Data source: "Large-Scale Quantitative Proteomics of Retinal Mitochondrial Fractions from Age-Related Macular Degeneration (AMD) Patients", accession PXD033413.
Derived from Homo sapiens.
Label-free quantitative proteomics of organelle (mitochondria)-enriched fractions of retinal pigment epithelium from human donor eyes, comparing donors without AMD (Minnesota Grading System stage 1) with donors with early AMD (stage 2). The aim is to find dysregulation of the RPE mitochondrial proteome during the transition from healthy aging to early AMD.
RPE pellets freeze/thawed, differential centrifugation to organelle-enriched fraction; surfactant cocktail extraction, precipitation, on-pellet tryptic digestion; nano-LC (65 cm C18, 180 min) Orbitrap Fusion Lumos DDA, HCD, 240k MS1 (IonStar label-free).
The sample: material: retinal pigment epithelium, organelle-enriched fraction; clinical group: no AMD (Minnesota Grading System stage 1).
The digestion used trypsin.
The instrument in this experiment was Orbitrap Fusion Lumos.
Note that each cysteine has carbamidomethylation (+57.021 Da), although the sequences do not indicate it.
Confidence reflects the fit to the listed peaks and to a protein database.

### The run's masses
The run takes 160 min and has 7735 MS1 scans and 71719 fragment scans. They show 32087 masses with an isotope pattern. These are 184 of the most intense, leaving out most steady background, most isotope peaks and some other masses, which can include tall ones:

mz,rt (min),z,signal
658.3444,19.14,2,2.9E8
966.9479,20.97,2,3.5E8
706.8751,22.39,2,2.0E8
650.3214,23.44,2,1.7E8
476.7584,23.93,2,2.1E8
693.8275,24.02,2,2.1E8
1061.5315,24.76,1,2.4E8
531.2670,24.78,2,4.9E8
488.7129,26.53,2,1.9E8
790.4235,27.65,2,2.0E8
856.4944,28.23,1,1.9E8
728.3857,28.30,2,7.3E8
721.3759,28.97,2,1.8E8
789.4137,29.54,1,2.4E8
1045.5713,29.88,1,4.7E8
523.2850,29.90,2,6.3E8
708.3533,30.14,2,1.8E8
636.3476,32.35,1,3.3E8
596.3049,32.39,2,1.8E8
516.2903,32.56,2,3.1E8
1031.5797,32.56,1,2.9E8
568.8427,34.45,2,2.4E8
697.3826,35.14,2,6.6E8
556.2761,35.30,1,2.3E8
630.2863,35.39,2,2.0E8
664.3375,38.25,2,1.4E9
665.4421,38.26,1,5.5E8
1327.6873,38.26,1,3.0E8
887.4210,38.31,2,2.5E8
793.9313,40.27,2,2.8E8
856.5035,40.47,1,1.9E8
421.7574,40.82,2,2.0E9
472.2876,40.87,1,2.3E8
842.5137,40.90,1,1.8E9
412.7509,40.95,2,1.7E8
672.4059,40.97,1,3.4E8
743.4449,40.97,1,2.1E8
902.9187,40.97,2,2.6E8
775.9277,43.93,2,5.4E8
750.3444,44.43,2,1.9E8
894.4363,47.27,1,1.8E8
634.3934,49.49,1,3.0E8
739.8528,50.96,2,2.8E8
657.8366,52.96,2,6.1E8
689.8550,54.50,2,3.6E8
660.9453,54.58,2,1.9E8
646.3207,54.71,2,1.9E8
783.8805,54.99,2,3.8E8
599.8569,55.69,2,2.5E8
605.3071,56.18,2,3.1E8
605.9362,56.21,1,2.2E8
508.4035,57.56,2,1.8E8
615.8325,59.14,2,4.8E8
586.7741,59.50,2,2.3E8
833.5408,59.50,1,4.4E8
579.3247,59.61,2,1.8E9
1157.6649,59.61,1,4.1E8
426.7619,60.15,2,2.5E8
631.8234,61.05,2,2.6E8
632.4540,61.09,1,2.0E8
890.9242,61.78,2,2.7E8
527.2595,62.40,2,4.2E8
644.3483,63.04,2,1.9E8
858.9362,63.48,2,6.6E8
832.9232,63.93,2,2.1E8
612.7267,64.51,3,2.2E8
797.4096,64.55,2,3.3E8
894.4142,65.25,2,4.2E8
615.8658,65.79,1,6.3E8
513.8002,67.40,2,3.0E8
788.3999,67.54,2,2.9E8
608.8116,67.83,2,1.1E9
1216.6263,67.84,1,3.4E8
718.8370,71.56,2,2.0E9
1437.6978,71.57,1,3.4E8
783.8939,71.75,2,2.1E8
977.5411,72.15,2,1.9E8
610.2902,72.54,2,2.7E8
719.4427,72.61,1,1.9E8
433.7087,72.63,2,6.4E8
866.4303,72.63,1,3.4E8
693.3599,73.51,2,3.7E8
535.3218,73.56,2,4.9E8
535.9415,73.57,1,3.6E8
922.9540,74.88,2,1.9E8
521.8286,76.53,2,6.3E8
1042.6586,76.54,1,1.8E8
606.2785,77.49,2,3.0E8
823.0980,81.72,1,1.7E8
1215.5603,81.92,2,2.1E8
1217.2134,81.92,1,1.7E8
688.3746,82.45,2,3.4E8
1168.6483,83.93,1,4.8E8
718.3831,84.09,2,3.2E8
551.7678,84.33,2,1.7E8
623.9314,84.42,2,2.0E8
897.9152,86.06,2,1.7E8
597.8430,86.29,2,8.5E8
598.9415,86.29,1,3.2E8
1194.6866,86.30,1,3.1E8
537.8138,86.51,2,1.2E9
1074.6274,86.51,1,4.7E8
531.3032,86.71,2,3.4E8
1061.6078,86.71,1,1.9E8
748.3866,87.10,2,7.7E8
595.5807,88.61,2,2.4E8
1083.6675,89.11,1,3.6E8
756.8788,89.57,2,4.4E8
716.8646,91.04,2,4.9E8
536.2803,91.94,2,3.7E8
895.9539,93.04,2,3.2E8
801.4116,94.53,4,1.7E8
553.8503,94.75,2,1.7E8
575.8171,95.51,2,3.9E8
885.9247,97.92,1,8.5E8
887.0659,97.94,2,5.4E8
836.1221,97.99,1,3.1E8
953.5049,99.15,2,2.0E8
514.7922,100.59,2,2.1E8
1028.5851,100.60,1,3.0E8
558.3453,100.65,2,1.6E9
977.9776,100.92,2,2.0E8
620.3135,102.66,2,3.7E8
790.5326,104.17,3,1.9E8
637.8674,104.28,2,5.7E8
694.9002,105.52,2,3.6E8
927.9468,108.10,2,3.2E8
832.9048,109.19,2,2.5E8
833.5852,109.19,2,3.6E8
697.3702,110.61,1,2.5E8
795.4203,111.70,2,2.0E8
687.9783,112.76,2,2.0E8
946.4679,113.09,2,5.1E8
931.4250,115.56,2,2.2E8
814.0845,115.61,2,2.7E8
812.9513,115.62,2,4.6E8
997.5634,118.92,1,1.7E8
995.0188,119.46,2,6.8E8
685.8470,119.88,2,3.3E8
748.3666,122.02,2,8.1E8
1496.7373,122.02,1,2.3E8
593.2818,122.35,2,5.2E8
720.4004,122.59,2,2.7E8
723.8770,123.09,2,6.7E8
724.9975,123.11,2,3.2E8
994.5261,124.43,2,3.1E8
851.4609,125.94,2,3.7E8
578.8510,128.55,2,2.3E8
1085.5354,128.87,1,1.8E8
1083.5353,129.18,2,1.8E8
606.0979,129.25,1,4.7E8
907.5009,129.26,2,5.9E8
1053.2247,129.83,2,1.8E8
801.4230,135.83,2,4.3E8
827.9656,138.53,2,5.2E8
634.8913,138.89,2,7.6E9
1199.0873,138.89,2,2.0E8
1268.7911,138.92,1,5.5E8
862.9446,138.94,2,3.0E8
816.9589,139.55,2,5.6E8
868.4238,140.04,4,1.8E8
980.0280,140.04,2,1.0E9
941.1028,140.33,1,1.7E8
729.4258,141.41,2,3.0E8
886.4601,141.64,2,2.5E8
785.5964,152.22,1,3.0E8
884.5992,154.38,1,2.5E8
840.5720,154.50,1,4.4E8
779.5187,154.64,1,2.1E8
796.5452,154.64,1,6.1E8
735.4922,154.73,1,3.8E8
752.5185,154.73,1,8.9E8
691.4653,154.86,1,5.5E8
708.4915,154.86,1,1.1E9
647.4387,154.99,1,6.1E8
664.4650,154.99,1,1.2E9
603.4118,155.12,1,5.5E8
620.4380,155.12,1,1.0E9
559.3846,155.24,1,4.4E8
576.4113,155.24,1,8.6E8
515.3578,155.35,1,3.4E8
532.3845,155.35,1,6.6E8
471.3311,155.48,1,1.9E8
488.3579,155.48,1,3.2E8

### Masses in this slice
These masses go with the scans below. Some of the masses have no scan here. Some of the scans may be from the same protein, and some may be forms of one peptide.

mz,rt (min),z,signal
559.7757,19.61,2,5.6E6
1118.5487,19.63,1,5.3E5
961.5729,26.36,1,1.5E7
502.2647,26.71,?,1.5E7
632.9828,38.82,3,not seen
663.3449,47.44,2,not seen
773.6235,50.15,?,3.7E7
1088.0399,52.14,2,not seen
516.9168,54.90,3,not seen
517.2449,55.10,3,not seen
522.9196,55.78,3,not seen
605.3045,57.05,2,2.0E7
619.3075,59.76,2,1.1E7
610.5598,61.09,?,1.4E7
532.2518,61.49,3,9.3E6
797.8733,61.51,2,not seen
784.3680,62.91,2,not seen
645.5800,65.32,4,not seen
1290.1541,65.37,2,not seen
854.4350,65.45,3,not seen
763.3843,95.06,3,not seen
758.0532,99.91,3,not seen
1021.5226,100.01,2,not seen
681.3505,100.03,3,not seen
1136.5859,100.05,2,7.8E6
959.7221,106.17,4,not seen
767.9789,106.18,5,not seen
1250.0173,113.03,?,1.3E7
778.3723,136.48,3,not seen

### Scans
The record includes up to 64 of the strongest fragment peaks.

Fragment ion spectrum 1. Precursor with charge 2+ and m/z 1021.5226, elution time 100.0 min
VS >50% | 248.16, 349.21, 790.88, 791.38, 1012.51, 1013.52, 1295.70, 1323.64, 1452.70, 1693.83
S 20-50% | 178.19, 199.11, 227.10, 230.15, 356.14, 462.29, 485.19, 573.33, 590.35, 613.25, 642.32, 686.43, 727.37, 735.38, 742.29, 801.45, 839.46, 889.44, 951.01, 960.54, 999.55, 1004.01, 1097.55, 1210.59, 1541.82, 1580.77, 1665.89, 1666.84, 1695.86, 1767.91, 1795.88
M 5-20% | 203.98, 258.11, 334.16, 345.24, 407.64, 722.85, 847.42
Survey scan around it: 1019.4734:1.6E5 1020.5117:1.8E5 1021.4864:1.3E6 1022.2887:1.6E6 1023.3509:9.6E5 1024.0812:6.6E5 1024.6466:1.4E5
Proposed peptides:
1. PEEEQELRAQLEQLTTK: high, 99%
Protein: Retinaldehyde-binding protein 1 (RLBP1, P12271)
Matched peaks:
a2: 199.11
b2: 227.10
y2-H2O: 230.15
y2: 248.16
internal EQ: 258.11
y3: 349.21
b3: 356.14
y4: 462.29
b4: 485.19
y5-NH3: 573.33
y5: 590.35
b5: 613.25
b6: 742.29
b13^2+: 790.88
b13^2+ isotope: 791.38
b14^2+: 847.42
b15-NH3^2+: 889.44
y8: 960.54
p-H2O^2+: 1012.51
b11: 1323.64
b12: 1452.70
b13: 1580.77
b14: 1693.83

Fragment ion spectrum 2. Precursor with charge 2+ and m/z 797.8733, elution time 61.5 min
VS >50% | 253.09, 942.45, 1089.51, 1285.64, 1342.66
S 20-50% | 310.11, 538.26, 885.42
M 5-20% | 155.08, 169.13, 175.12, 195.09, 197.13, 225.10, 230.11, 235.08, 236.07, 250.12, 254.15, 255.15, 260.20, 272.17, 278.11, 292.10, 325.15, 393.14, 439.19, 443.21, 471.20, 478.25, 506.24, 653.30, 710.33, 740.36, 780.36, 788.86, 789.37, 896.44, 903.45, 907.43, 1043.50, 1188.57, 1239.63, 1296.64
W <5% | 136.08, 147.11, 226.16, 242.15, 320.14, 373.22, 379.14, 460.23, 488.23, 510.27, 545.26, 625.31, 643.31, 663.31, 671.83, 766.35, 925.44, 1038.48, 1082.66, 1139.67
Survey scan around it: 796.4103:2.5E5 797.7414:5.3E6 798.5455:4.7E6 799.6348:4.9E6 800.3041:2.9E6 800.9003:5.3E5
Proposed peptides:
1. DHGPVFGPCS[Formyl]QLPR: fairly high, 85%
Protein: Retinaldehyde-binding protein 1 (RLBP1, P12271)
Matched peaks:
internal GP: 155.08
internal PV-CO: 169.13
y1: 175.12
internal HG: 195.09
internal PV: 197.13
a2: 225.10
b2-H2O: 235.08
internal QL: 242.15
b2: 253.09
internal GPV: 254.15
y2-NH3: 255.15
y2: 272.17
b3-H2O: 292.10
b3: 310.11
y7^2+: 443.21
b5-H2O: 488.23
b5: 506.24
y9^2+: 545.26
a6: 625.31
y11^2+: 643.31
b6: 653.30
y12-NH3^2+: 663.31
y12^2+: 671.83
b7: 710.33
y13^2+: 740.36
p-NH3^2+: 789.37
y7: 885.42
y8: 942.45
y9: 1089.51
y10: 1188.57
y11: 1285.64
y12: 1342.66

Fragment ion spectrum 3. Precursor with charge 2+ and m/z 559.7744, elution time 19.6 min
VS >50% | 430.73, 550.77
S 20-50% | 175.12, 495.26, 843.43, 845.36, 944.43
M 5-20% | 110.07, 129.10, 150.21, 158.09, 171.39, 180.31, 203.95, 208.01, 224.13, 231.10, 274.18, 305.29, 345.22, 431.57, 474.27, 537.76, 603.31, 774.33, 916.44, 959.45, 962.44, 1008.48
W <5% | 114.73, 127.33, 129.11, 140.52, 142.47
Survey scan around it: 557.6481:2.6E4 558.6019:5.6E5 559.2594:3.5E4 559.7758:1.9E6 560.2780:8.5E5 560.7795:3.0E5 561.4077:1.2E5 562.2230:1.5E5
Proposed peptides:
1. EETREEAVR: high, 99%
Protein: Retinaldehyde-binding protein 1 (RLBP1, P12271)
Matched peaks:
y1-NH3: 158.09
y1: 175.12
a2: 231.10
y2: 274.18
y3: 345.22
y7^2+: 430.73
y4: 474.27
y8^2+: 495.26
p-H2O^2+: 550.77
y5: 603.31
b6: 774.33
y7-NH3: 843.43
b7: 845.36
a8: 916.44
b8: 944.43

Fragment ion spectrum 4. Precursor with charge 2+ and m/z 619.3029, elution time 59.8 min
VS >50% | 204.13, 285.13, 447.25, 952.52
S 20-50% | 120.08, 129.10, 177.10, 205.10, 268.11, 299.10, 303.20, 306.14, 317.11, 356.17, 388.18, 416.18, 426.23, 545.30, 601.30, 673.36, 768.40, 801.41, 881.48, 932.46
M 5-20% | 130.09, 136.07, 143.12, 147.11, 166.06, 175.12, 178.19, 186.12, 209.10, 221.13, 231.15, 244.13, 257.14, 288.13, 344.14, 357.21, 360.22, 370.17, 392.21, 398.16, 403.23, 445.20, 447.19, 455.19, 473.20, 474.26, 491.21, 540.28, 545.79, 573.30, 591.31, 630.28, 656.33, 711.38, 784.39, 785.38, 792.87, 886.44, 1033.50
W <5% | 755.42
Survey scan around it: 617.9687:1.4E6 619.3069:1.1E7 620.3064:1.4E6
Proposed peptides:
1. GFTMQQAAS[Formyl]LR: fairly high, 90%
Protein: Retinaldehyde-binding protein 1 (RLBP1, P12271)
Matched peaks:
immonium F: 120.08
y1: 175.12
a2: 177.10
b2: 205.10
b3-H2O: 288.13
b3: 306.14
y7-H2O^2+: 392.21
y3: 403.23
y4: 474.26
y5: 545.30
y6-NH3: 656.33
y6: 673.36
y7-NH3: 784.39
y7: 801.41
y8: 932.46
y9: 1033.50

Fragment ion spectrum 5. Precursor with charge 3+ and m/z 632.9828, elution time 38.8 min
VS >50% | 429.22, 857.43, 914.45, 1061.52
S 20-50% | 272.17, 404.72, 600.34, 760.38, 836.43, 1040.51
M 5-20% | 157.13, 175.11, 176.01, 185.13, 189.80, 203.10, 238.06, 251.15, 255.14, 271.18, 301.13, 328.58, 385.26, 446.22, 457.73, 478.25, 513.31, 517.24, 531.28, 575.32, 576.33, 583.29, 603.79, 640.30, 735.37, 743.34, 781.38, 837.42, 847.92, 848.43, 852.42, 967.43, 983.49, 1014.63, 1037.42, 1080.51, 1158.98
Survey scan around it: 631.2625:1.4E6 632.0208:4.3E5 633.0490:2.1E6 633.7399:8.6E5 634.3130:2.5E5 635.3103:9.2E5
Proposed peptides:
1. TTKDHGPVFGPCSQLPR: high, 99%
Protein: Retinaldehyde-binding protein 1 (RLBP1, P12271)
Matched peaks:
a2: 175.11
b2: 203.10
y2-NH3: 255.14
y2: 272.17
y3: 385.26
y7^2+: 429.22
b4: 446.22
y8^2+: 457.73
y4: 513.31
b5: 583.29
y5: 600.34
b6: 640.30
y6: 760.38
b8: 836.43
y15^2+: 847.92
y15^2+ isotope: 848.43
y7: 857.43
y8: 914.45
b9: 983.49
b10: 1040.51
y9: 1061.52

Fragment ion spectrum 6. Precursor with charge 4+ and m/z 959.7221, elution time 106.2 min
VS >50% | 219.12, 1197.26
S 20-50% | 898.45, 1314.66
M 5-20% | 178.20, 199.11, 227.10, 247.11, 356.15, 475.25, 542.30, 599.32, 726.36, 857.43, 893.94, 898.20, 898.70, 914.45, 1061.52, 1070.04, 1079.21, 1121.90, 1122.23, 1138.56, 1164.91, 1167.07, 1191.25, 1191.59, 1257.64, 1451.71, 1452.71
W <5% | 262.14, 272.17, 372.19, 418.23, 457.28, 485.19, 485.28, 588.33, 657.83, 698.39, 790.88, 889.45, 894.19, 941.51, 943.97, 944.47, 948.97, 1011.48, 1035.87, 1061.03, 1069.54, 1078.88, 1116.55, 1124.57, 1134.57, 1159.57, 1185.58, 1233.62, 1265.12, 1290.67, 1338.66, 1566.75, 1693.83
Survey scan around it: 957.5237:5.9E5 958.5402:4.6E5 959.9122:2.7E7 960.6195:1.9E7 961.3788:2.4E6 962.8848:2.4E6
Relative to scan 5, this peptide measures about 1938.93 Da heavier. The peaks in common include scan 5's y2, y7, y8 and y9.
Proposed peptides:
1. M[Oxidation]VPEEEQELRAQLEQLTTKDHGPVFGPCSQLPR: high, 99%
Protein: Retinaldehyde-binding protein 1 (RLBP1, P12271)
Matched peaks:
internal PE-CO: 199.11
a2: 219.12
internal PE: 227.10
b2: 247.11
y2: 272.17
internal PEE: 356.15
internal PEEE: 485.19
y12^2+: 657.83
y13^2+: 726.36
y7: 857.43
y16-H2O^2+: 889.45
y31^4+: 898.20
y16^2+: 898.45
y8: 914.45
y17^2+: 948.97
y27^3+: 1035.87
y19-NH3^2+: 1061.03
y9: 1061.52
y19^2+: 1069.54
y19^2+ isotope: 1070.04
y28^3+: 1078.88
y28^3+ isotope: 1079.21
y29^3+: 1121.90
y29^3+ isotope: 1122.23
y30^3+: 1164.91
y31^3+: 1197.26
y11: 1257.64
y12: 1314.66
b23^2+: 1338.66
y13: 1451.71
b25-H2O^2+: 1452.71
y14: 1566.75

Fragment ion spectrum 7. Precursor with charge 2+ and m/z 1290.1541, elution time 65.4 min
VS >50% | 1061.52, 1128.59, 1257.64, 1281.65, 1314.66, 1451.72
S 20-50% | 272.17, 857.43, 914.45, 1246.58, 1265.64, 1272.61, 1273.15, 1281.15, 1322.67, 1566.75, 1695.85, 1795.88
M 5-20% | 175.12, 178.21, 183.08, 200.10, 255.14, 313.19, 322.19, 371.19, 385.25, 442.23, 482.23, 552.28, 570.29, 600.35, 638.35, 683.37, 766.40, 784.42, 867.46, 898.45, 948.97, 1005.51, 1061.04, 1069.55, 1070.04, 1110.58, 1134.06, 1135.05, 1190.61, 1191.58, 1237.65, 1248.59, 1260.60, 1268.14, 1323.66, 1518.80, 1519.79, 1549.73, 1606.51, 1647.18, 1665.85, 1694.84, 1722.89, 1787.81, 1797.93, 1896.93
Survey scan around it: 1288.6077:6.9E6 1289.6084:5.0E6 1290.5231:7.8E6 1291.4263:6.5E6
Against scan 5, the neutral mass is about 682.37 Da heavier. Shared peaks include that scan's y2, y3, y5, y7, y8 and y9. Shifted by that mass: scan 5's b4 to 1128.59 (b10 here), b5 to 1265.64 (b11 here), b6 to 1322.67 (b12 here), b8 to 1518.80 (b14 here), b9 to 1665.85 (b15 here).
Proposed peptides:
1. AQLEQLTTKDHGPVFGPCSQLPR: high, 99%
Protein: Retinaldehyde-binding protein 1 (RLBP1, P12271)
Matched peaks:
y1: 175.12
b2-NH3: 183.08
b2: 200.10
y2-NH3: 255.14
y2: 272.17
b3: 313.19
internal QLE: 371.19
y3: 385.25
b4: 442.23
b5-H2O: 552.28
b5: 570.29
y5: 600.35
b6: 683.37
b7-H2O: 766.40
b7: 784.42
y7: 857.43
b8-H2O: 867.46
y16^2+: 898.45
y8: 914.45
y17^2+: 948.97
y18^2+: 1005.51
y19-NH3^2+: 1061.04
y9: 1061.52
y19^2+: 1069.55
b10-H2O: 1110.58
b10: 1128.59
y20^2+: 1134.06
y21^2+: 1190.61
a11: 1237.65
y11: 1257.64
b11: 1265.64
p-H2O^2+: 1281.15
p-NH3^2+: 1281.65
y12: 1314.66
b12: 1322.67
y13: 1451.72
b14: 1518.80
y14-NH3: 1549.73
y14: 1566.75
b15: 1665.85
y15: 1694.84
y15 isotope: 1695.85
b16: 1722.89
y16: 1795.88
y17: 1896.93

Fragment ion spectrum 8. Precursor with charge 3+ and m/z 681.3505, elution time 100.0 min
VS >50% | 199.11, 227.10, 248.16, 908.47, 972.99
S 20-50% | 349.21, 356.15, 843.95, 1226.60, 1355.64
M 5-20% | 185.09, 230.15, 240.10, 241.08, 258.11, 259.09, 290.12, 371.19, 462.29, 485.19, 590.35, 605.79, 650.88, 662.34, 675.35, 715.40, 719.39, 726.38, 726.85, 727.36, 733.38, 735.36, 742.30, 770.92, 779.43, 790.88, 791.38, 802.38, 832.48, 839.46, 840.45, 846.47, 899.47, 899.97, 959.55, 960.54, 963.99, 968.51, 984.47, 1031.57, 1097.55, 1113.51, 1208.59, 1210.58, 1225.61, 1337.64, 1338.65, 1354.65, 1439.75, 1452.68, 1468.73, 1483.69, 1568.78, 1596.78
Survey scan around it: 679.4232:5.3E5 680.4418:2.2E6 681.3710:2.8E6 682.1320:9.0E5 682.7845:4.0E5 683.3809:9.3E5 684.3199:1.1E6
The same neutral mass as scan 1, at another charge and at about the same time. The peaks in common include scan 1's b6, b12, b13^2+, y2, y3, y4, y5 and y8.
Proposed peptides:
1. PEEEQELRAQLEQLTTK: high, 99%
Protein: Retinaldehyde-binding protein 1 (RLBP1, P12271)
Matched peaks:
a2: 199.11
b2: 227.10
y2-H2O: 230.15
internal EQ-H2O: 240.10
internal EE-H2O: 241.08
y2: 248.16
internal EQ: 258.11
internal EE: 259.09
y3: 349.21
b3: 356.15
internal QEL: 371.19
y4: 462.29
b4: 485.19
y5: 590.35
b10^2+: 605.79
y11^2+: 650.88
p-H2O^3+: 675.35
y12^2+: 715.40
y6: 719.39
b12^2+: 726.85
b12^2+ isotope: 727.36
b6: 742.30
y13-NH3^2+: 770.92
y13^2+: 779.43
b13^2+: 790.88
b13^2+ isotope: 791.38
y7: 832.48
y14^2+: 843.95
y15-H2O^2+: 899.47
y15-NH3^2+: 899.97
y15^2+: 908.47
y8: 960.54
y16-H2O^2+: 963.99
y16^2+: 972.99
y9: 1031.57
b10: 1210.58
b12: 1452.68

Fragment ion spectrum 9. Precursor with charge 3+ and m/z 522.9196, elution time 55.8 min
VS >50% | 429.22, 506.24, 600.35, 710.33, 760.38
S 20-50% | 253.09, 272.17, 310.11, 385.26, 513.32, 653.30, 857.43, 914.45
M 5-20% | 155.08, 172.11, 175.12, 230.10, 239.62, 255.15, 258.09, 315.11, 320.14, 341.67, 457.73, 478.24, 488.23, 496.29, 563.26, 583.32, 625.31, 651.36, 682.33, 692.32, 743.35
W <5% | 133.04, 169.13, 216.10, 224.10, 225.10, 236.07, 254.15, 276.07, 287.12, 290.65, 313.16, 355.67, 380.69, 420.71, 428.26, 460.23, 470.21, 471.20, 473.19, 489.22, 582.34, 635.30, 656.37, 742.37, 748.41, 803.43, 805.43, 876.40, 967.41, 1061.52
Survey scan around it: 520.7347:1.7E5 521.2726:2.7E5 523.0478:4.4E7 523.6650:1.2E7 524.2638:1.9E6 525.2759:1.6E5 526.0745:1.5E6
Against scan 2, this peptide measures about 28.00 Da lighter. Recurring here: scan 2's b2, b3, b5, b6, b7, y1 and y2. Moved by the same mass, divided by the ion's charge: that scan's y7 to 857.43, y7^2+ to 429.22, y8 to 914.45, y9 to 1061.52.
Proposed peptides:
1. DHGPVFGPCSQLPR: high, 99%
Protein: Retinaldehyde-binding protein 1 (RLBP1, P12271)
Matched peaks:
immonium C(cam): 133.04
internal GP: 155.08
y1: 175.12
internal SQ: 216.10
a2: 225.10
internal PC-CO: 230.10
b2: 253.09
internal GPV: 254.15
y2-NH3: 255.15
internal PC: 258.09
y2: 272.17
b3: 310.11
internal GPC: 315.11
b7^2+: 355.67
y6^2+: 380.69
y3: 385.26
y7-NH3^2+: 420.71
y7^2+: 429.22
y8^2+: 457.73
internal PCSQ: 473.19
a5: 478.24
b5-H2O: 488.23
y4-NH3: 496.29
b5: 506.24
y4: 513.32
y5-H2O: 582.34
y5-NH3: 583.32
y5: 600.35
a6: 625.31
b6-H2O: 635.30
b6: 653.30
a7: 682.33
b7-H2O: 692.32
b7: 710.33
y6-H2O: 742.37
y6-NH3: 743.35
y6: 760.38
y7: 857.43
y8: 914.45
b9: 967.41
y9: 1061.52

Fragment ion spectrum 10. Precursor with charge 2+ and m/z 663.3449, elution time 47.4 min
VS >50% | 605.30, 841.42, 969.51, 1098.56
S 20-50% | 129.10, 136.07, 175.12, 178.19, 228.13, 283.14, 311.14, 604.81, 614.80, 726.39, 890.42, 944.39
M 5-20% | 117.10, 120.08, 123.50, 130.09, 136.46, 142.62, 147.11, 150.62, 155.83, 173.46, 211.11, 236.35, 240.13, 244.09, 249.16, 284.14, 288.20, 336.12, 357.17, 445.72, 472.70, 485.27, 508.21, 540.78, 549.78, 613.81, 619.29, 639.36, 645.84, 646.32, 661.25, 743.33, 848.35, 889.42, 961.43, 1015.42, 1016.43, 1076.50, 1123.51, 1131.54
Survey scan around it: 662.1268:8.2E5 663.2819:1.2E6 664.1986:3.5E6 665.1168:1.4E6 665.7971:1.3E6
Proposed peptides:
1. VQEKDSGFFLR: high, 99%
Protein: Retinaldehyde-binding protein 1 (RLBP1, P12271)
Matched peaks:
immonium F: 120.08
y1: 175.12
b2-NH3: 211.11
b2: 228.13
y2: 288.20
b3: 357.17
b4: 485.27
y9-H2O^2+: 540.78
y9^2+: 549.78
y10-H2O^2+: 604.81
y10-NH3^2+: 605.30
y10^2+: 613.81
y5: 639.36
y6: 726.39
y7: 841.42
y8: 969.51
y9: 1098.56

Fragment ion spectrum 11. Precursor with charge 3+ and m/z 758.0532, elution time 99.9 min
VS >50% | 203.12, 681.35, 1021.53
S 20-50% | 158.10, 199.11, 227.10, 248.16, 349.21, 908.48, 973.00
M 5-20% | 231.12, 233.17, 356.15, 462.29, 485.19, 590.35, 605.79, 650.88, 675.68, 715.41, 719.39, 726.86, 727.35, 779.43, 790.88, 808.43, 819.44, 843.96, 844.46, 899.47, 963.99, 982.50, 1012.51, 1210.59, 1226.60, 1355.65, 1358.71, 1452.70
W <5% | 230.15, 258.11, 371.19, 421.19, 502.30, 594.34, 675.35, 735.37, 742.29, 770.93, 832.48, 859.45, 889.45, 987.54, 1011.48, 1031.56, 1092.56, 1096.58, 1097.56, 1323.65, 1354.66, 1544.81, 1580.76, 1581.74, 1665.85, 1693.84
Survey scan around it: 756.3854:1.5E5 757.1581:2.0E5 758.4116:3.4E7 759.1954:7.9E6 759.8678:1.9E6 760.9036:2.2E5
Compared with scan 1, this peptide measures about 230.11 Da heavier. Recurring here: that scan's y2, y3, y4 and y5.
Proposed peptides:
1. MVPEEEQELRAQLEQLTTK: high, 99%
Protein: Retinaldehyde-binding protein 1 (RLBP1, P12271)
Matched peaks:
internal PE-CO: 199.11
a2: 203.12
internal PE: 227.10
y2-H2O: 230.15
b2: 231.12
y2: 248.16
internal EQ: 258.11
y3: 349.21
internal PEE: 356.15
internal QEL: 371.19
y4: 462.29
internal PEEE: 485.19
y5: 590.35
y10^2+: 594.34
y11^2+: 650.88
y17^3+: 681.35
y12^2+: 715.41
y6: 719.39
internal PEEEQE: 742.29
y13^2+: 779.43
y7: 832.48
y14^2+: 843.96
y14^2+ isotope: 844.46
y15-H2O^2+: 899.47
y15^2+: 908.48
y16-H2O^2+: 963.99
y16^2+: 973.00
y17-H2O^2+: 1012.51
y17^2+: 1021.53
Looks chimeric with: MVNSNLASVEELKEIDVEVR (3+), giving y4 502.30, y7 859.45, y8 987.54, y11 1358.71, y13 1544.81

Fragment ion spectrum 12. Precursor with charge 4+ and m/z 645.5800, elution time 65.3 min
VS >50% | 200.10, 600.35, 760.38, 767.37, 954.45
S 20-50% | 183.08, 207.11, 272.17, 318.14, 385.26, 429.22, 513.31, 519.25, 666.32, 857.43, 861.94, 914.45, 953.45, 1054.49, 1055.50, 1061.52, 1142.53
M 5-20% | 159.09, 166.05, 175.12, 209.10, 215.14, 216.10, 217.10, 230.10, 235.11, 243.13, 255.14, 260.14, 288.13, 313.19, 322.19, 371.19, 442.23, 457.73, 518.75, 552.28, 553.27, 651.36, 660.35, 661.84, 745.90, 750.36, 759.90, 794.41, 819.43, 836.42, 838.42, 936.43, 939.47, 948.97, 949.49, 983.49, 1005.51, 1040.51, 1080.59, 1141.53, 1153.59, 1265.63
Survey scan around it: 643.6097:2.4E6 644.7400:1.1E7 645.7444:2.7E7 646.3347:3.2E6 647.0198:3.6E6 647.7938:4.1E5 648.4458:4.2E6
The same neutral mass as scan 7, in a different charge state and at about the same time. Recurring here: scan 7's y2, y3, y5, y7, y8, y9, y17^2+ and y18^2+.
Proposed peptides:
1. AQLEQLTTKDHGPVFGPCSQLPR: high, 99%
Protein: Retinaldehyde-binding protein 1 (RLBP1, P12271)
Matched peaks:
y1: 175.12
b2-NH3: 183.08
b2: 200.10
internal LT: 215.14
internal SQ: 216.10
internal LE: 243.13
y2-NH3: 255.14
y2: 272.17
b3: 313.19
internal QLE: 371.19
y3: 385.26
y7^2+: 429.22
b4: 442.23
y8^2+: 457.73
y4: 513.31
b5-H2O: 552.28
y5: 600.35
b12^2+: 661.84
b14^2+: 759.90
y6: 760.38
y7: 857.43
b16^2+: 861.94
y8: 914.45
y17^2+: 948.97
y18^2+: 1005.51
y9: 1061.52
Looks chimeric with: FSTWTNTEFR (2+), giving b2 235.11, y2 322.19, y5 666.32, y6 767.37, y7 953.45, y8 1054.49, y9 1141.53

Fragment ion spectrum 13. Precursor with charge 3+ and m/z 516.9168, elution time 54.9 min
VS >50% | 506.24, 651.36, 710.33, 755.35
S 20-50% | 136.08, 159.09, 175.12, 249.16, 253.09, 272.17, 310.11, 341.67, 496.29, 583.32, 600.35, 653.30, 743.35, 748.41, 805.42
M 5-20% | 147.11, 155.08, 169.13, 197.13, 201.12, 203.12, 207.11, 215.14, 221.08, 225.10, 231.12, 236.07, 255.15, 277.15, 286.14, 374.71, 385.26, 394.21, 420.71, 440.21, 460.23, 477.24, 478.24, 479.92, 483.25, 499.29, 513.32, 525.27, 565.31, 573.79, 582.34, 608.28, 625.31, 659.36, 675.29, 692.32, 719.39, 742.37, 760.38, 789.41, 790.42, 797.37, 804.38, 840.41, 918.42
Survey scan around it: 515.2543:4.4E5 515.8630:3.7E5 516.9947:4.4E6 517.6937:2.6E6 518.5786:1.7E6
Proposed peptides: no peptide assigned

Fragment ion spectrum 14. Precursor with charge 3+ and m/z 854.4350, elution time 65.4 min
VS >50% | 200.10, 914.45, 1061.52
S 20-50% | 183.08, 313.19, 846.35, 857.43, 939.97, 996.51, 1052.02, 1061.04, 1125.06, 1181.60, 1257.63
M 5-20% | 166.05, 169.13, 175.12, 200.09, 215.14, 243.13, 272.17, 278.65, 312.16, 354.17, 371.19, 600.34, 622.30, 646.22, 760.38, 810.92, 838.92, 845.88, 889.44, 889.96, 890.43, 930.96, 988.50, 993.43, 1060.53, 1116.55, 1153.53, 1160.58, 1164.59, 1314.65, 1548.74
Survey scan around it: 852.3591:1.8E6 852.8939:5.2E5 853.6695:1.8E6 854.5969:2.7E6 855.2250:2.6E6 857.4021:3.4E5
Against scan 12, the neutral mass is about 18.01 Da lighter. The peaks in common include scan 12's b3, y1, y2, y5, y6, y7, y8 and y9. Shifted by that mass, divided by the ion's charge: scan 12's y17^2+ to 939.97, y18^2+ to 996.51.
Proposed peptides:
1. AQLEQLTTKD[Dehydrated]HGPVFGPCSQLPR: fairly high, 85%
Protein: Retinaldehyde-binding protein 1 (RLBP1, P12271)
Matched peaks:
y1: 175.12
b2-NH3: 183.08
b2: 200.10
internal LT: 215.14
internal LE: 243.13
y2: 272.17
b3: 313.19
internal QLE: 371.19
y5: 600.34
y6: 760.38
y15^2+: 838.92
y7: 857.43
y16^2+: 889.44
y8: 914.45
y17-H2O^2+: 930.96
y17^2+: 939.97
y18^2+: 996.51
y19-NH3^2+: 1052.02
y19^2+: 1060.53
y9: 1061.52
y20-NH3^2+: 1116.55
y20^2+: 1125.06
y10: 1160.58
y21^2+: 1181.60
y11: 1257.63
y12: 1314.65
y14: 1548.74

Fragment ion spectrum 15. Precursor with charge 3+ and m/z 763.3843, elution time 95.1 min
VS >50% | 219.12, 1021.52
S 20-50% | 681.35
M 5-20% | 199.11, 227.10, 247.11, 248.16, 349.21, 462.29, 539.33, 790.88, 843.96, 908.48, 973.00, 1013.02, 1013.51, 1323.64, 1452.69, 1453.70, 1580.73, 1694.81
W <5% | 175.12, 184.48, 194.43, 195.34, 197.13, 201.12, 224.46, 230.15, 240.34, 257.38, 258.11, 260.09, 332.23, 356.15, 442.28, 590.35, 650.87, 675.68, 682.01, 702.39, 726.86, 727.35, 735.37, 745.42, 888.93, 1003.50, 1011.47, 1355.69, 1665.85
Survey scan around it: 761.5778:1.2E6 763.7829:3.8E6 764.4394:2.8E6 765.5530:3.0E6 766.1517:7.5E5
Against scan 11, the neutral mass is about 15.99 Da heavier. The peaks in common include scan 11's y3, y4, y5, y14^2+, y15^2+, y16^2+, y17^2+ and y17^3+. Shifted by that mass: that scan's b2 to 247.11.
Proposed peptides:
1. M[Oxidation]VPEEEQELRAQLEQLTTK: high, 99%
Protein: Retinaldehyde-binding protein 1 (RLBP1, P12271)
Matched peaks:
internal VP: 197.13
internal PE-CO: 199.11
a2: 219.12
internal PE: 227.10
y2-H2O: 230.15
b2: 247.11
y2: 248.16
internal EQ: 258.11
y3: 349.21
internal PEE: 356.15
y4: 462.29
y5: 590.35
y17^3+: 681.35
y14^2+: 843.96
y15^2+: 908.48
y16^2+: 973.00
y17^2+: 1021.52

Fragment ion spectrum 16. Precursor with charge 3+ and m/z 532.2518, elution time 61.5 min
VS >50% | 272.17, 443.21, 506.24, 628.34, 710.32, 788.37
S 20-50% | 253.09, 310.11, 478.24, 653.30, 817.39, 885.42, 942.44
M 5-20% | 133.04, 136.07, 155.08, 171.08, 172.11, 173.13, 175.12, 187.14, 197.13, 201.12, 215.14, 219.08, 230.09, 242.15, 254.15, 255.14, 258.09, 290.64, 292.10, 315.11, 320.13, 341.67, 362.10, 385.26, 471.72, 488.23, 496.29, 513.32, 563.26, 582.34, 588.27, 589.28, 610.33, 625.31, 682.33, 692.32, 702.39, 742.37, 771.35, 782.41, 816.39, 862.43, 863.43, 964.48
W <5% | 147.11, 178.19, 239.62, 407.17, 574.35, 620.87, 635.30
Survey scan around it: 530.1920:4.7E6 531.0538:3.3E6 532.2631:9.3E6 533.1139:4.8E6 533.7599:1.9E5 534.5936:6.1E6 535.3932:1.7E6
Same neutral mass as scan 2, at another charge and at about the same time. Recurring here: that scan's b5, b6, b7, y1, y2, y7, y7^2+ and y8.
Proposed peptides:
1. DHGPVFGPCS[Formyl]QLPR: fairly high, 90%
Protein: Retinaldehyde-binding protein 1 (RLBP1, P12271)
Matched peaks:
immonium C(cam): 133.04
internal GP: 155.08
y1: 175.12
internal PV: 197.13
internal PC-CO: 230.09
internal QL: 242.15
b2: 253.09
internal GPV: 254.15
y2-NH3: 255.14
internal PC: 258.09
y2: 272.17
b3-H2O: 292.10
b3: 310.11
internal GPC: 315.11
y3: 385.26
b4: 407.17
y7^2+: 443.21
y8^2+: 471.72
a5: 478.24
y4-NH3: 496.29
b5: 506.24
y4: 513.32
y5-H2O: 610.33
a6: 625.31
y5: 628.34
b6-H2O: 635.30
b6: 653.30
a7: 682.33
b7-H2O: 692.32
b7: 710.32
y6-NH3: 771.35
y6: 788.37
y7: 885.42
y8: 942.44

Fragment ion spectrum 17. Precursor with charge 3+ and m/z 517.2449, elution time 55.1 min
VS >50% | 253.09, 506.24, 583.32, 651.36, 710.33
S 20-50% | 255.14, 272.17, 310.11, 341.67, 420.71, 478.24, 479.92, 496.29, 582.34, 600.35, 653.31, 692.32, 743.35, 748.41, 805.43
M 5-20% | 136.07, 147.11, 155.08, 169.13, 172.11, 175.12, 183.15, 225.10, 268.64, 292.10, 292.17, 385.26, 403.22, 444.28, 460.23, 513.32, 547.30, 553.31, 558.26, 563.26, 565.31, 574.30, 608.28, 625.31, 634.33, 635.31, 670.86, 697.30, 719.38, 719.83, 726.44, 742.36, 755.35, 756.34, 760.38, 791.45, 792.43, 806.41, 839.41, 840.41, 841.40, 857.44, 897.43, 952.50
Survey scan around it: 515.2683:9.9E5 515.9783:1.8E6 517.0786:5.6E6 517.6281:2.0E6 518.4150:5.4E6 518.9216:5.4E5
Proposed peptides: no peptide assigned

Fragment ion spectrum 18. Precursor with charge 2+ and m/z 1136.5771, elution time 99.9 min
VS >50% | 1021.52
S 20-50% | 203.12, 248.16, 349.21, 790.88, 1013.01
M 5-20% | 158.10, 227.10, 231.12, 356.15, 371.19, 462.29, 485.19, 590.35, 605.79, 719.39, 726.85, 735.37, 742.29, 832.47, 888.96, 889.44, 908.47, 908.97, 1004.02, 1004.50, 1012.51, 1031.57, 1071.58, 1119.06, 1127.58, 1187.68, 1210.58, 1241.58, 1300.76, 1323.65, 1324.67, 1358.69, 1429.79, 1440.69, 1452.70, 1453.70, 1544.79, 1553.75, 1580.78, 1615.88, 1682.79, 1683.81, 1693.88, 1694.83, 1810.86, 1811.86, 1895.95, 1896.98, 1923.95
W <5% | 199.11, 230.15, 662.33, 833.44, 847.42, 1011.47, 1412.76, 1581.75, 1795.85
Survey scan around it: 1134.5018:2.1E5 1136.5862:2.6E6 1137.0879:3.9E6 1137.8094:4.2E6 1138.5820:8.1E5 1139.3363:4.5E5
The same neutral mass as scan 11, in a different charge state and at about the same time. The peaks in common include scan 11's y2, y3, y4, y5, y6, y7, y15^2+ and y17^2+.
Proposed peptides:
1. MVPEEEQELRAQLEQLTTK: high, 99%
Protein: Retinaldehyde-binding protein 1 (RLBP1, P12271)
Matched peaks:
internal PE-CO: 199.11
a2: 203.12
internal PE: 227.10
y2-H2O: 230.15
b2: 231.12
y2: 248.16
y3: 349.21
internal PEE: 356.15
internal QEL: 371.19
y4: 462.29
internal PEEE: 485.19
y5: 590.35
y6: 719.39
internal PEEEQE: 742.29
y7: 832.47
y15^2+: 908.47
y15^2+ isotope: 908.97
b17-NH3^2+: 1004.50
y17-H2O^2+: 1012.51
b17^2+: 1013.01
y17^2+: 1021.52
y9: 1031.57
p-H2O^2+: 1127.58
y10: 1187.68
b10: 1241.58
y11: 1300.76
y12-NH3: 1412.76
y12: 1429.79
b12: 1440.69
b13: 1553.75
b14: 1682.79
b14 isotope: 1683.81
b15: 1810.86
b15 isotope: 1811.86
a16: 1895.95
b16: 1923.95

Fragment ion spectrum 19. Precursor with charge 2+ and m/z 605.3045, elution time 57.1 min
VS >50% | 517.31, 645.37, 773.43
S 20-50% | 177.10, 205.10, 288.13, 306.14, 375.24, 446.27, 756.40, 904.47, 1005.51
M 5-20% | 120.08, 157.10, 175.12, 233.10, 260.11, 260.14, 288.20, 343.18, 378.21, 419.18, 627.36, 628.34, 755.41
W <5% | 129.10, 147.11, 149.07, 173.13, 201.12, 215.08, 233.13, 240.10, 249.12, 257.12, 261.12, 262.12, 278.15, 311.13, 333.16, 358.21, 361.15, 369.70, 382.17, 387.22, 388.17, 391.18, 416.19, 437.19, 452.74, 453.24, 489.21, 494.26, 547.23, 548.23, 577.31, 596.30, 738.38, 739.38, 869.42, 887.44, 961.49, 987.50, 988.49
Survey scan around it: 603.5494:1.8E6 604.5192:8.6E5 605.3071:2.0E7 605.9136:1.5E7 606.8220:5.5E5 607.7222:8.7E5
Compared with scan 4, the neutral mass is about 28.00 Da lighter. Recurring here: that scan's b2, b3 and y1. Shifted by that mass: that scan's y3 to 375.24, y4 to 446.27, y5 to 517.31, y6 to 645.37, y7 to 773.43.
Proposed peptides:
1. GFTMQQAASLR: high, 99%
Protein: Retinaldehyde-binding protein 1 (RLBP1, P12271)
Matched peaks:
immonium F: 120.08
internal SL-CO: 173.13
y1: 175.12
a2: 177.10
internal SL: 201.12
b2: 205.10
internal TM-H2O: 215.08
internal TM: 233.10
internal FT: 249.12
internal QQ: 257.12
internal MQ: 260.11
a3: 278.15
b3-H2O: 288.13
y2: 288.20
b3: 306.14
y3-NH3: 358.21
internal TMQ: 361.15
y3: 375.24
y7-H2O^2+: 378.21
y7^2+: 387.22
internal MQQ: 388.17
b4-H2O: 419.18
b4: 437.19
y4: 446.27
y8^2+: 452.74
y8^2+ isotope: 453.24
internal TMQQ: 489.21
y9-H2O^2+: 494.26
y5: 517.31
b5-H2O: 547.23
p-H2O^2+: 596.30
y6-H2O: 627.36
y6-NH3: 628.34
y6: 645.37
y7-H2O: 755.41
y7-NH3: 756.40
y7: 773.43
y8-NH3: 887.44
y8: 904.47
y9-H2O: 987.50
y9-NH3: 988.49
y9: 1005.51

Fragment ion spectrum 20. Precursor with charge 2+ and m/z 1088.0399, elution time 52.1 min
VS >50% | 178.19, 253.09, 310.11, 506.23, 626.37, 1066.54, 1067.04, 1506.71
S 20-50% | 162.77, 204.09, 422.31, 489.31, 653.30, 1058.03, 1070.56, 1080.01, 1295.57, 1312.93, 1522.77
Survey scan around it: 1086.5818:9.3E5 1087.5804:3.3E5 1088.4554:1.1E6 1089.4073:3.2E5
Proposed peptides:
1. DHGPVFGPCSQ[Deamidated]LPRHTLQK: low, 45%
2. DHGPVFGPCSQLPRHTLQ[Deamidated]K: low, 40%
Protein: Retinaldehyde-binding protein 1 (RLBP1, P12271)
Matched peaks under the best match:
b2: 253.09
b3: 310.11
y4: 489.31
b5: 506.23
y5: 626.37
b6: 653.30
y13: 1522.77

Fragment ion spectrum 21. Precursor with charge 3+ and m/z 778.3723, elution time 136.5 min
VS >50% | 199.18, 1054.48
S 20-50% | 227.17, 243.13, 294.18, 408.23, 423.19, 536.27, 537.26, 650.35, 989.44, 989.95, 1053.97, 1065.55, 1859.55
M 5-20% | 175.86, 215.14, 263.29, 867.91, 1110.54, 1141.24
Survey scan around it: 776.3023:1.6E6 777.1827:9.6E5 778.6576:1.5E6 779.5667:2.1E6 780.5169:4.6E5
Proposed peptides:
1. LLENEETQINGFCIIENFK, carrying a sodium ion in place of a proton (+21.982 Da) at an undetermined site: low, 40%
Protein: Retinaldehyde-binding protein 1 (RLBP1, P12271), if the peptide is right
Matched peaks:
a2: 199.18
internal LE-CO: 215.14
b2: 227.17
internal LE: 243.13
y2: 294.18
y3: 408.23
y4: 537.26
y5: 650.35
y14^2+: 867.91
y16^2+: 989.44
y16^2+ isotope: 989.95
y17^2+: 1053.97
y17^2+ isotope: 1054.48
y9-NH3: 1110.54

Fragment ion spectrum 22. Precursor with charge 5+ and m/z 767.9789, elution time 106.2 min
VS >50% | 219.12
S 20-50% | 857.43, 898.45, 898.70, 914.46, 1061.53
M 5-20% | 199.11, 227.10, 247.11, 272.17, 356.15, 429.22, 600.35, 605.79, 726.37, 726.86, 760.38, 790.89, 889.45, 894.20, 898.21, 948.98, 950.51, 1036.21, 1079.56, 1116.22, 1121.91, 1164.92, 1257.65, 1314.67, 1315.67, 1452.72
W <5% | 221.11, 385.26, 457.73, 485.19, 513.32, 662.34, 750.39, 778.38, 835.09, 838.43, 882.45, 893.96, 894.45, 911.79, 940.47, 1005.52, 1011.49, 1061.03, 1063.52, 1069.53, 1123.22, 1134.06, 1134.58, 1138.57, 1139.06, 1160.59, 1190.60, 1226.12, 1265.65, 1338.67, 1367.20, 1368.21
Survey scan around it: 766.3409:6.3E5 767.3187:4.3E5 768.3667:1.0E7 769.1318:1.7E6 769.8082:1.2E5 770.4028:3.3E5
Same neutral mass as scan 6, in a different charge state and at about the same time. Recurring here: scan 6's y11, y12, y13^2+, y16^2+, y17^2+, y19^2+, y29^3+ and y30^3+.
Proposed peptides:
1. M[Oxidation]VPEEEQELRAQLEQLTTKDHGPVFGPCSQLPR: high, 99%
Protein: Retinaldehyde-binding protein 1 (RLBP1, P12271)
Matched peaks:
internal PE-CO: 199.11
a2: 219.12
internal PE: 227.10
b2: 247.11
y2: 272.17
internal PEE: 356.15
y3: 385.26
y7^2+: 429.22
y8^2+: 457.73
internal PEEE: 485.19
y4: 513.32
y5: 600.35
y13^2+: 726.37
y6: 760.38
y7: 857.43
y16-H2O^2+: 889.45
y16^2+: 898.45
y8: 914.46
y17-NH3^2+: 940.47
y17^2+: 948.98
y18^2+: 1005.52
y19-NH3^2+: 1061.03
y9: 1061.53
y19^2+: 1069.53
y29^3+: 1121.91
y20^2+: 1134.06
y10: 1160.59
y30^3+: 1164.92
y21^2+: 1190.60
y11: 1257.65
y12: 1314.67
y12 isotope: 1315.67
b23^2+: 1338.67
y24^2+: 1368.21
b25-H2O^2+: 1452.72

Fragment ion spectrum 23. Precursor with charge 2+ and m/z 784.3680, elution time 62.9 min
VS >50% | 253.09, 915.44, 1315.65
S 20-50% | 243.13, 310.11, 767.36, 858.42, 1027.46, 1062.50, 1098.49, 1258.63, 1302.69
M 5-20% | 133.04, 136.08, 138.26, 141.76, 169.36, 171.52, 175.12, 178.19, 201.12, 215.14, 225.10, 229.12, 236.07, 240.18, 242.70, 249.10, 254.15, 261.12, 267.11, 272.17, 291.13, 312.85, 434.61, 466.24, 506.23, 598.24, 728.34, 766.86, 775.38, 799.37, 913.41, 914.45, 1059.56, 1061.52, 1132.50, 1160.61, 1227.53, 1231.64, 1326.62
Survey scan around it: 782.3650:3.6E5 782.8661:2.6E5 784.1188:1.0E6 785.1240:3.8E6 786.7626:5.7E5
Relative to scan 9, the neutral mass is about 0.98 Da heavier. The peaks in common include scan 9's b2, b3, b5, y1 and y2. Shifted by that mass: that scan's y7 to 858.42, y8 to 915.44, y9 to 1062.50.
Proposed peptides:
1. DHGPVFGPCSQ[Deamidated]LPR: fairly high, 90%
Protein: Retinaldehyde-binding protein 1 (RLBP1, P12271)
Matched peaks:
immonium C(cam): 133.04
y1: 175.12
internal Q[Deamidated]L-CO: 215.14
a2: 225.10
internal Q[Deamidated]L: 243.13
b2: 253.09
internal GPV: 254.15
y2: 272.17
b3: 310.11
b5: 506.23
y7: 858.42
y8: 915.44
y9: 1062.50
y11: 1258.63
y12: 1315.65

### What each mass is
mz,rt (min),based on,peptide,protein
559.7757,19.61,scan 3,EETREEAVR,RLBP1
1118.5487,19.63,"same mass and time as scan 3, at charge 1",EETREEAVR,RLBP1
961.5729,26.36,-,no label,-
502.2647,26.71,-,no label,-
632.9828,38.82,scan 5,TTKDHGPVFGPCSQLPR,RLBP1
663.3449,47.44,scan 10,VQEKDSGFFLR,RLBP1
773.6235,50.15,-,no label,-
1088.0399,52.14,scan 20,DHGPVFGPCSQ[Deamidated]LPRHTLQK (uncertain),RLBP1
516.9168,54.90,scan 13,no label,-
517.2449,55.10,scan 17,no label,-
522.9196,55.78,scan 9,DHGPVFGPCSQLPR,RLBP1
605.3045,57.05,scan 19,GFTMQQAASLR,RLBP1
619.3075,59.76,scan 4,GFTMQQAAS[Formyl]LR,RLBP1
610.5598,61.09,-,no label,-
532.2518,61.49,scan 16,DHGPVFGPCS[Formyl]QLPR,RLBP1
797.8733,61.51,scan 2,DHGPVFGPCS[Formyl]QLPR,RLBP1
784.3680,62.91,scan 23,DHGPVFGPCSQ[Deamidated]LPR,RLBP1
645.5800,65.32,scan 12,AQLEQLTTKDHGPVFGPCSQLPR,RLBP1
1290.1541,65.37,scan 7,AQLEQLTTKDHGPVFGPCSQLPR,RLBP1
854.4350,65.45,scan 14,AQLEQLTTKD[Dehydrated]HGPVFGPCSQLPR,RLBP1
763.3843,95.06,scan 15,M[Oxidation]VPEEEQELRAQLEQLTTK,RLBP1
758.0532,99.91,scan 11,MVPEEEQELRAQLEQLTTK,RLBP1
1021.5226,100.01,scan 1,PEEEQELRAQLEQLTTK,RLBP1
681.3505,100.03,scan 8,PEEEQELRAQLEQLTTK,RLBP1
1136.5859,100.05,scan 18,MVPEEEQELRAQLEQLTTK,RLBP1
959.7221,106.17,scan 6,M[Oxidation]VPEEEQELRAQLEQLTTKDHGPVFGPCSQLPR,RLBP1
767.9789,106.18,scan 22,M[Oxidation]VPEEEQELRAQLEQLTTKDHGPVFGPCSQLPR,RLBP1
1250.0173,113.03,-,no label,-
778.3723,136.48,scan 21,LLENEETQINGFCIIENFK + a sodium ion in place of a proton (+21.982 Da) (site open) (only a guess),"RLBP1, if the peptide is right"

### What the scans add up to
- Scans 1, 2, 3, 4, 5, 6, 7, 8, 9, 10, 11, 12, 14, 15, 16, 18, 19, 20, 22 and 23: 10 peptides of Retinaldehyde-binding protein 1 (RLBP1, P12271). These scans cover residues 10-47, 56-64, 88-98 and 206-216 of its 317 residues. Scan 21 may belong here too.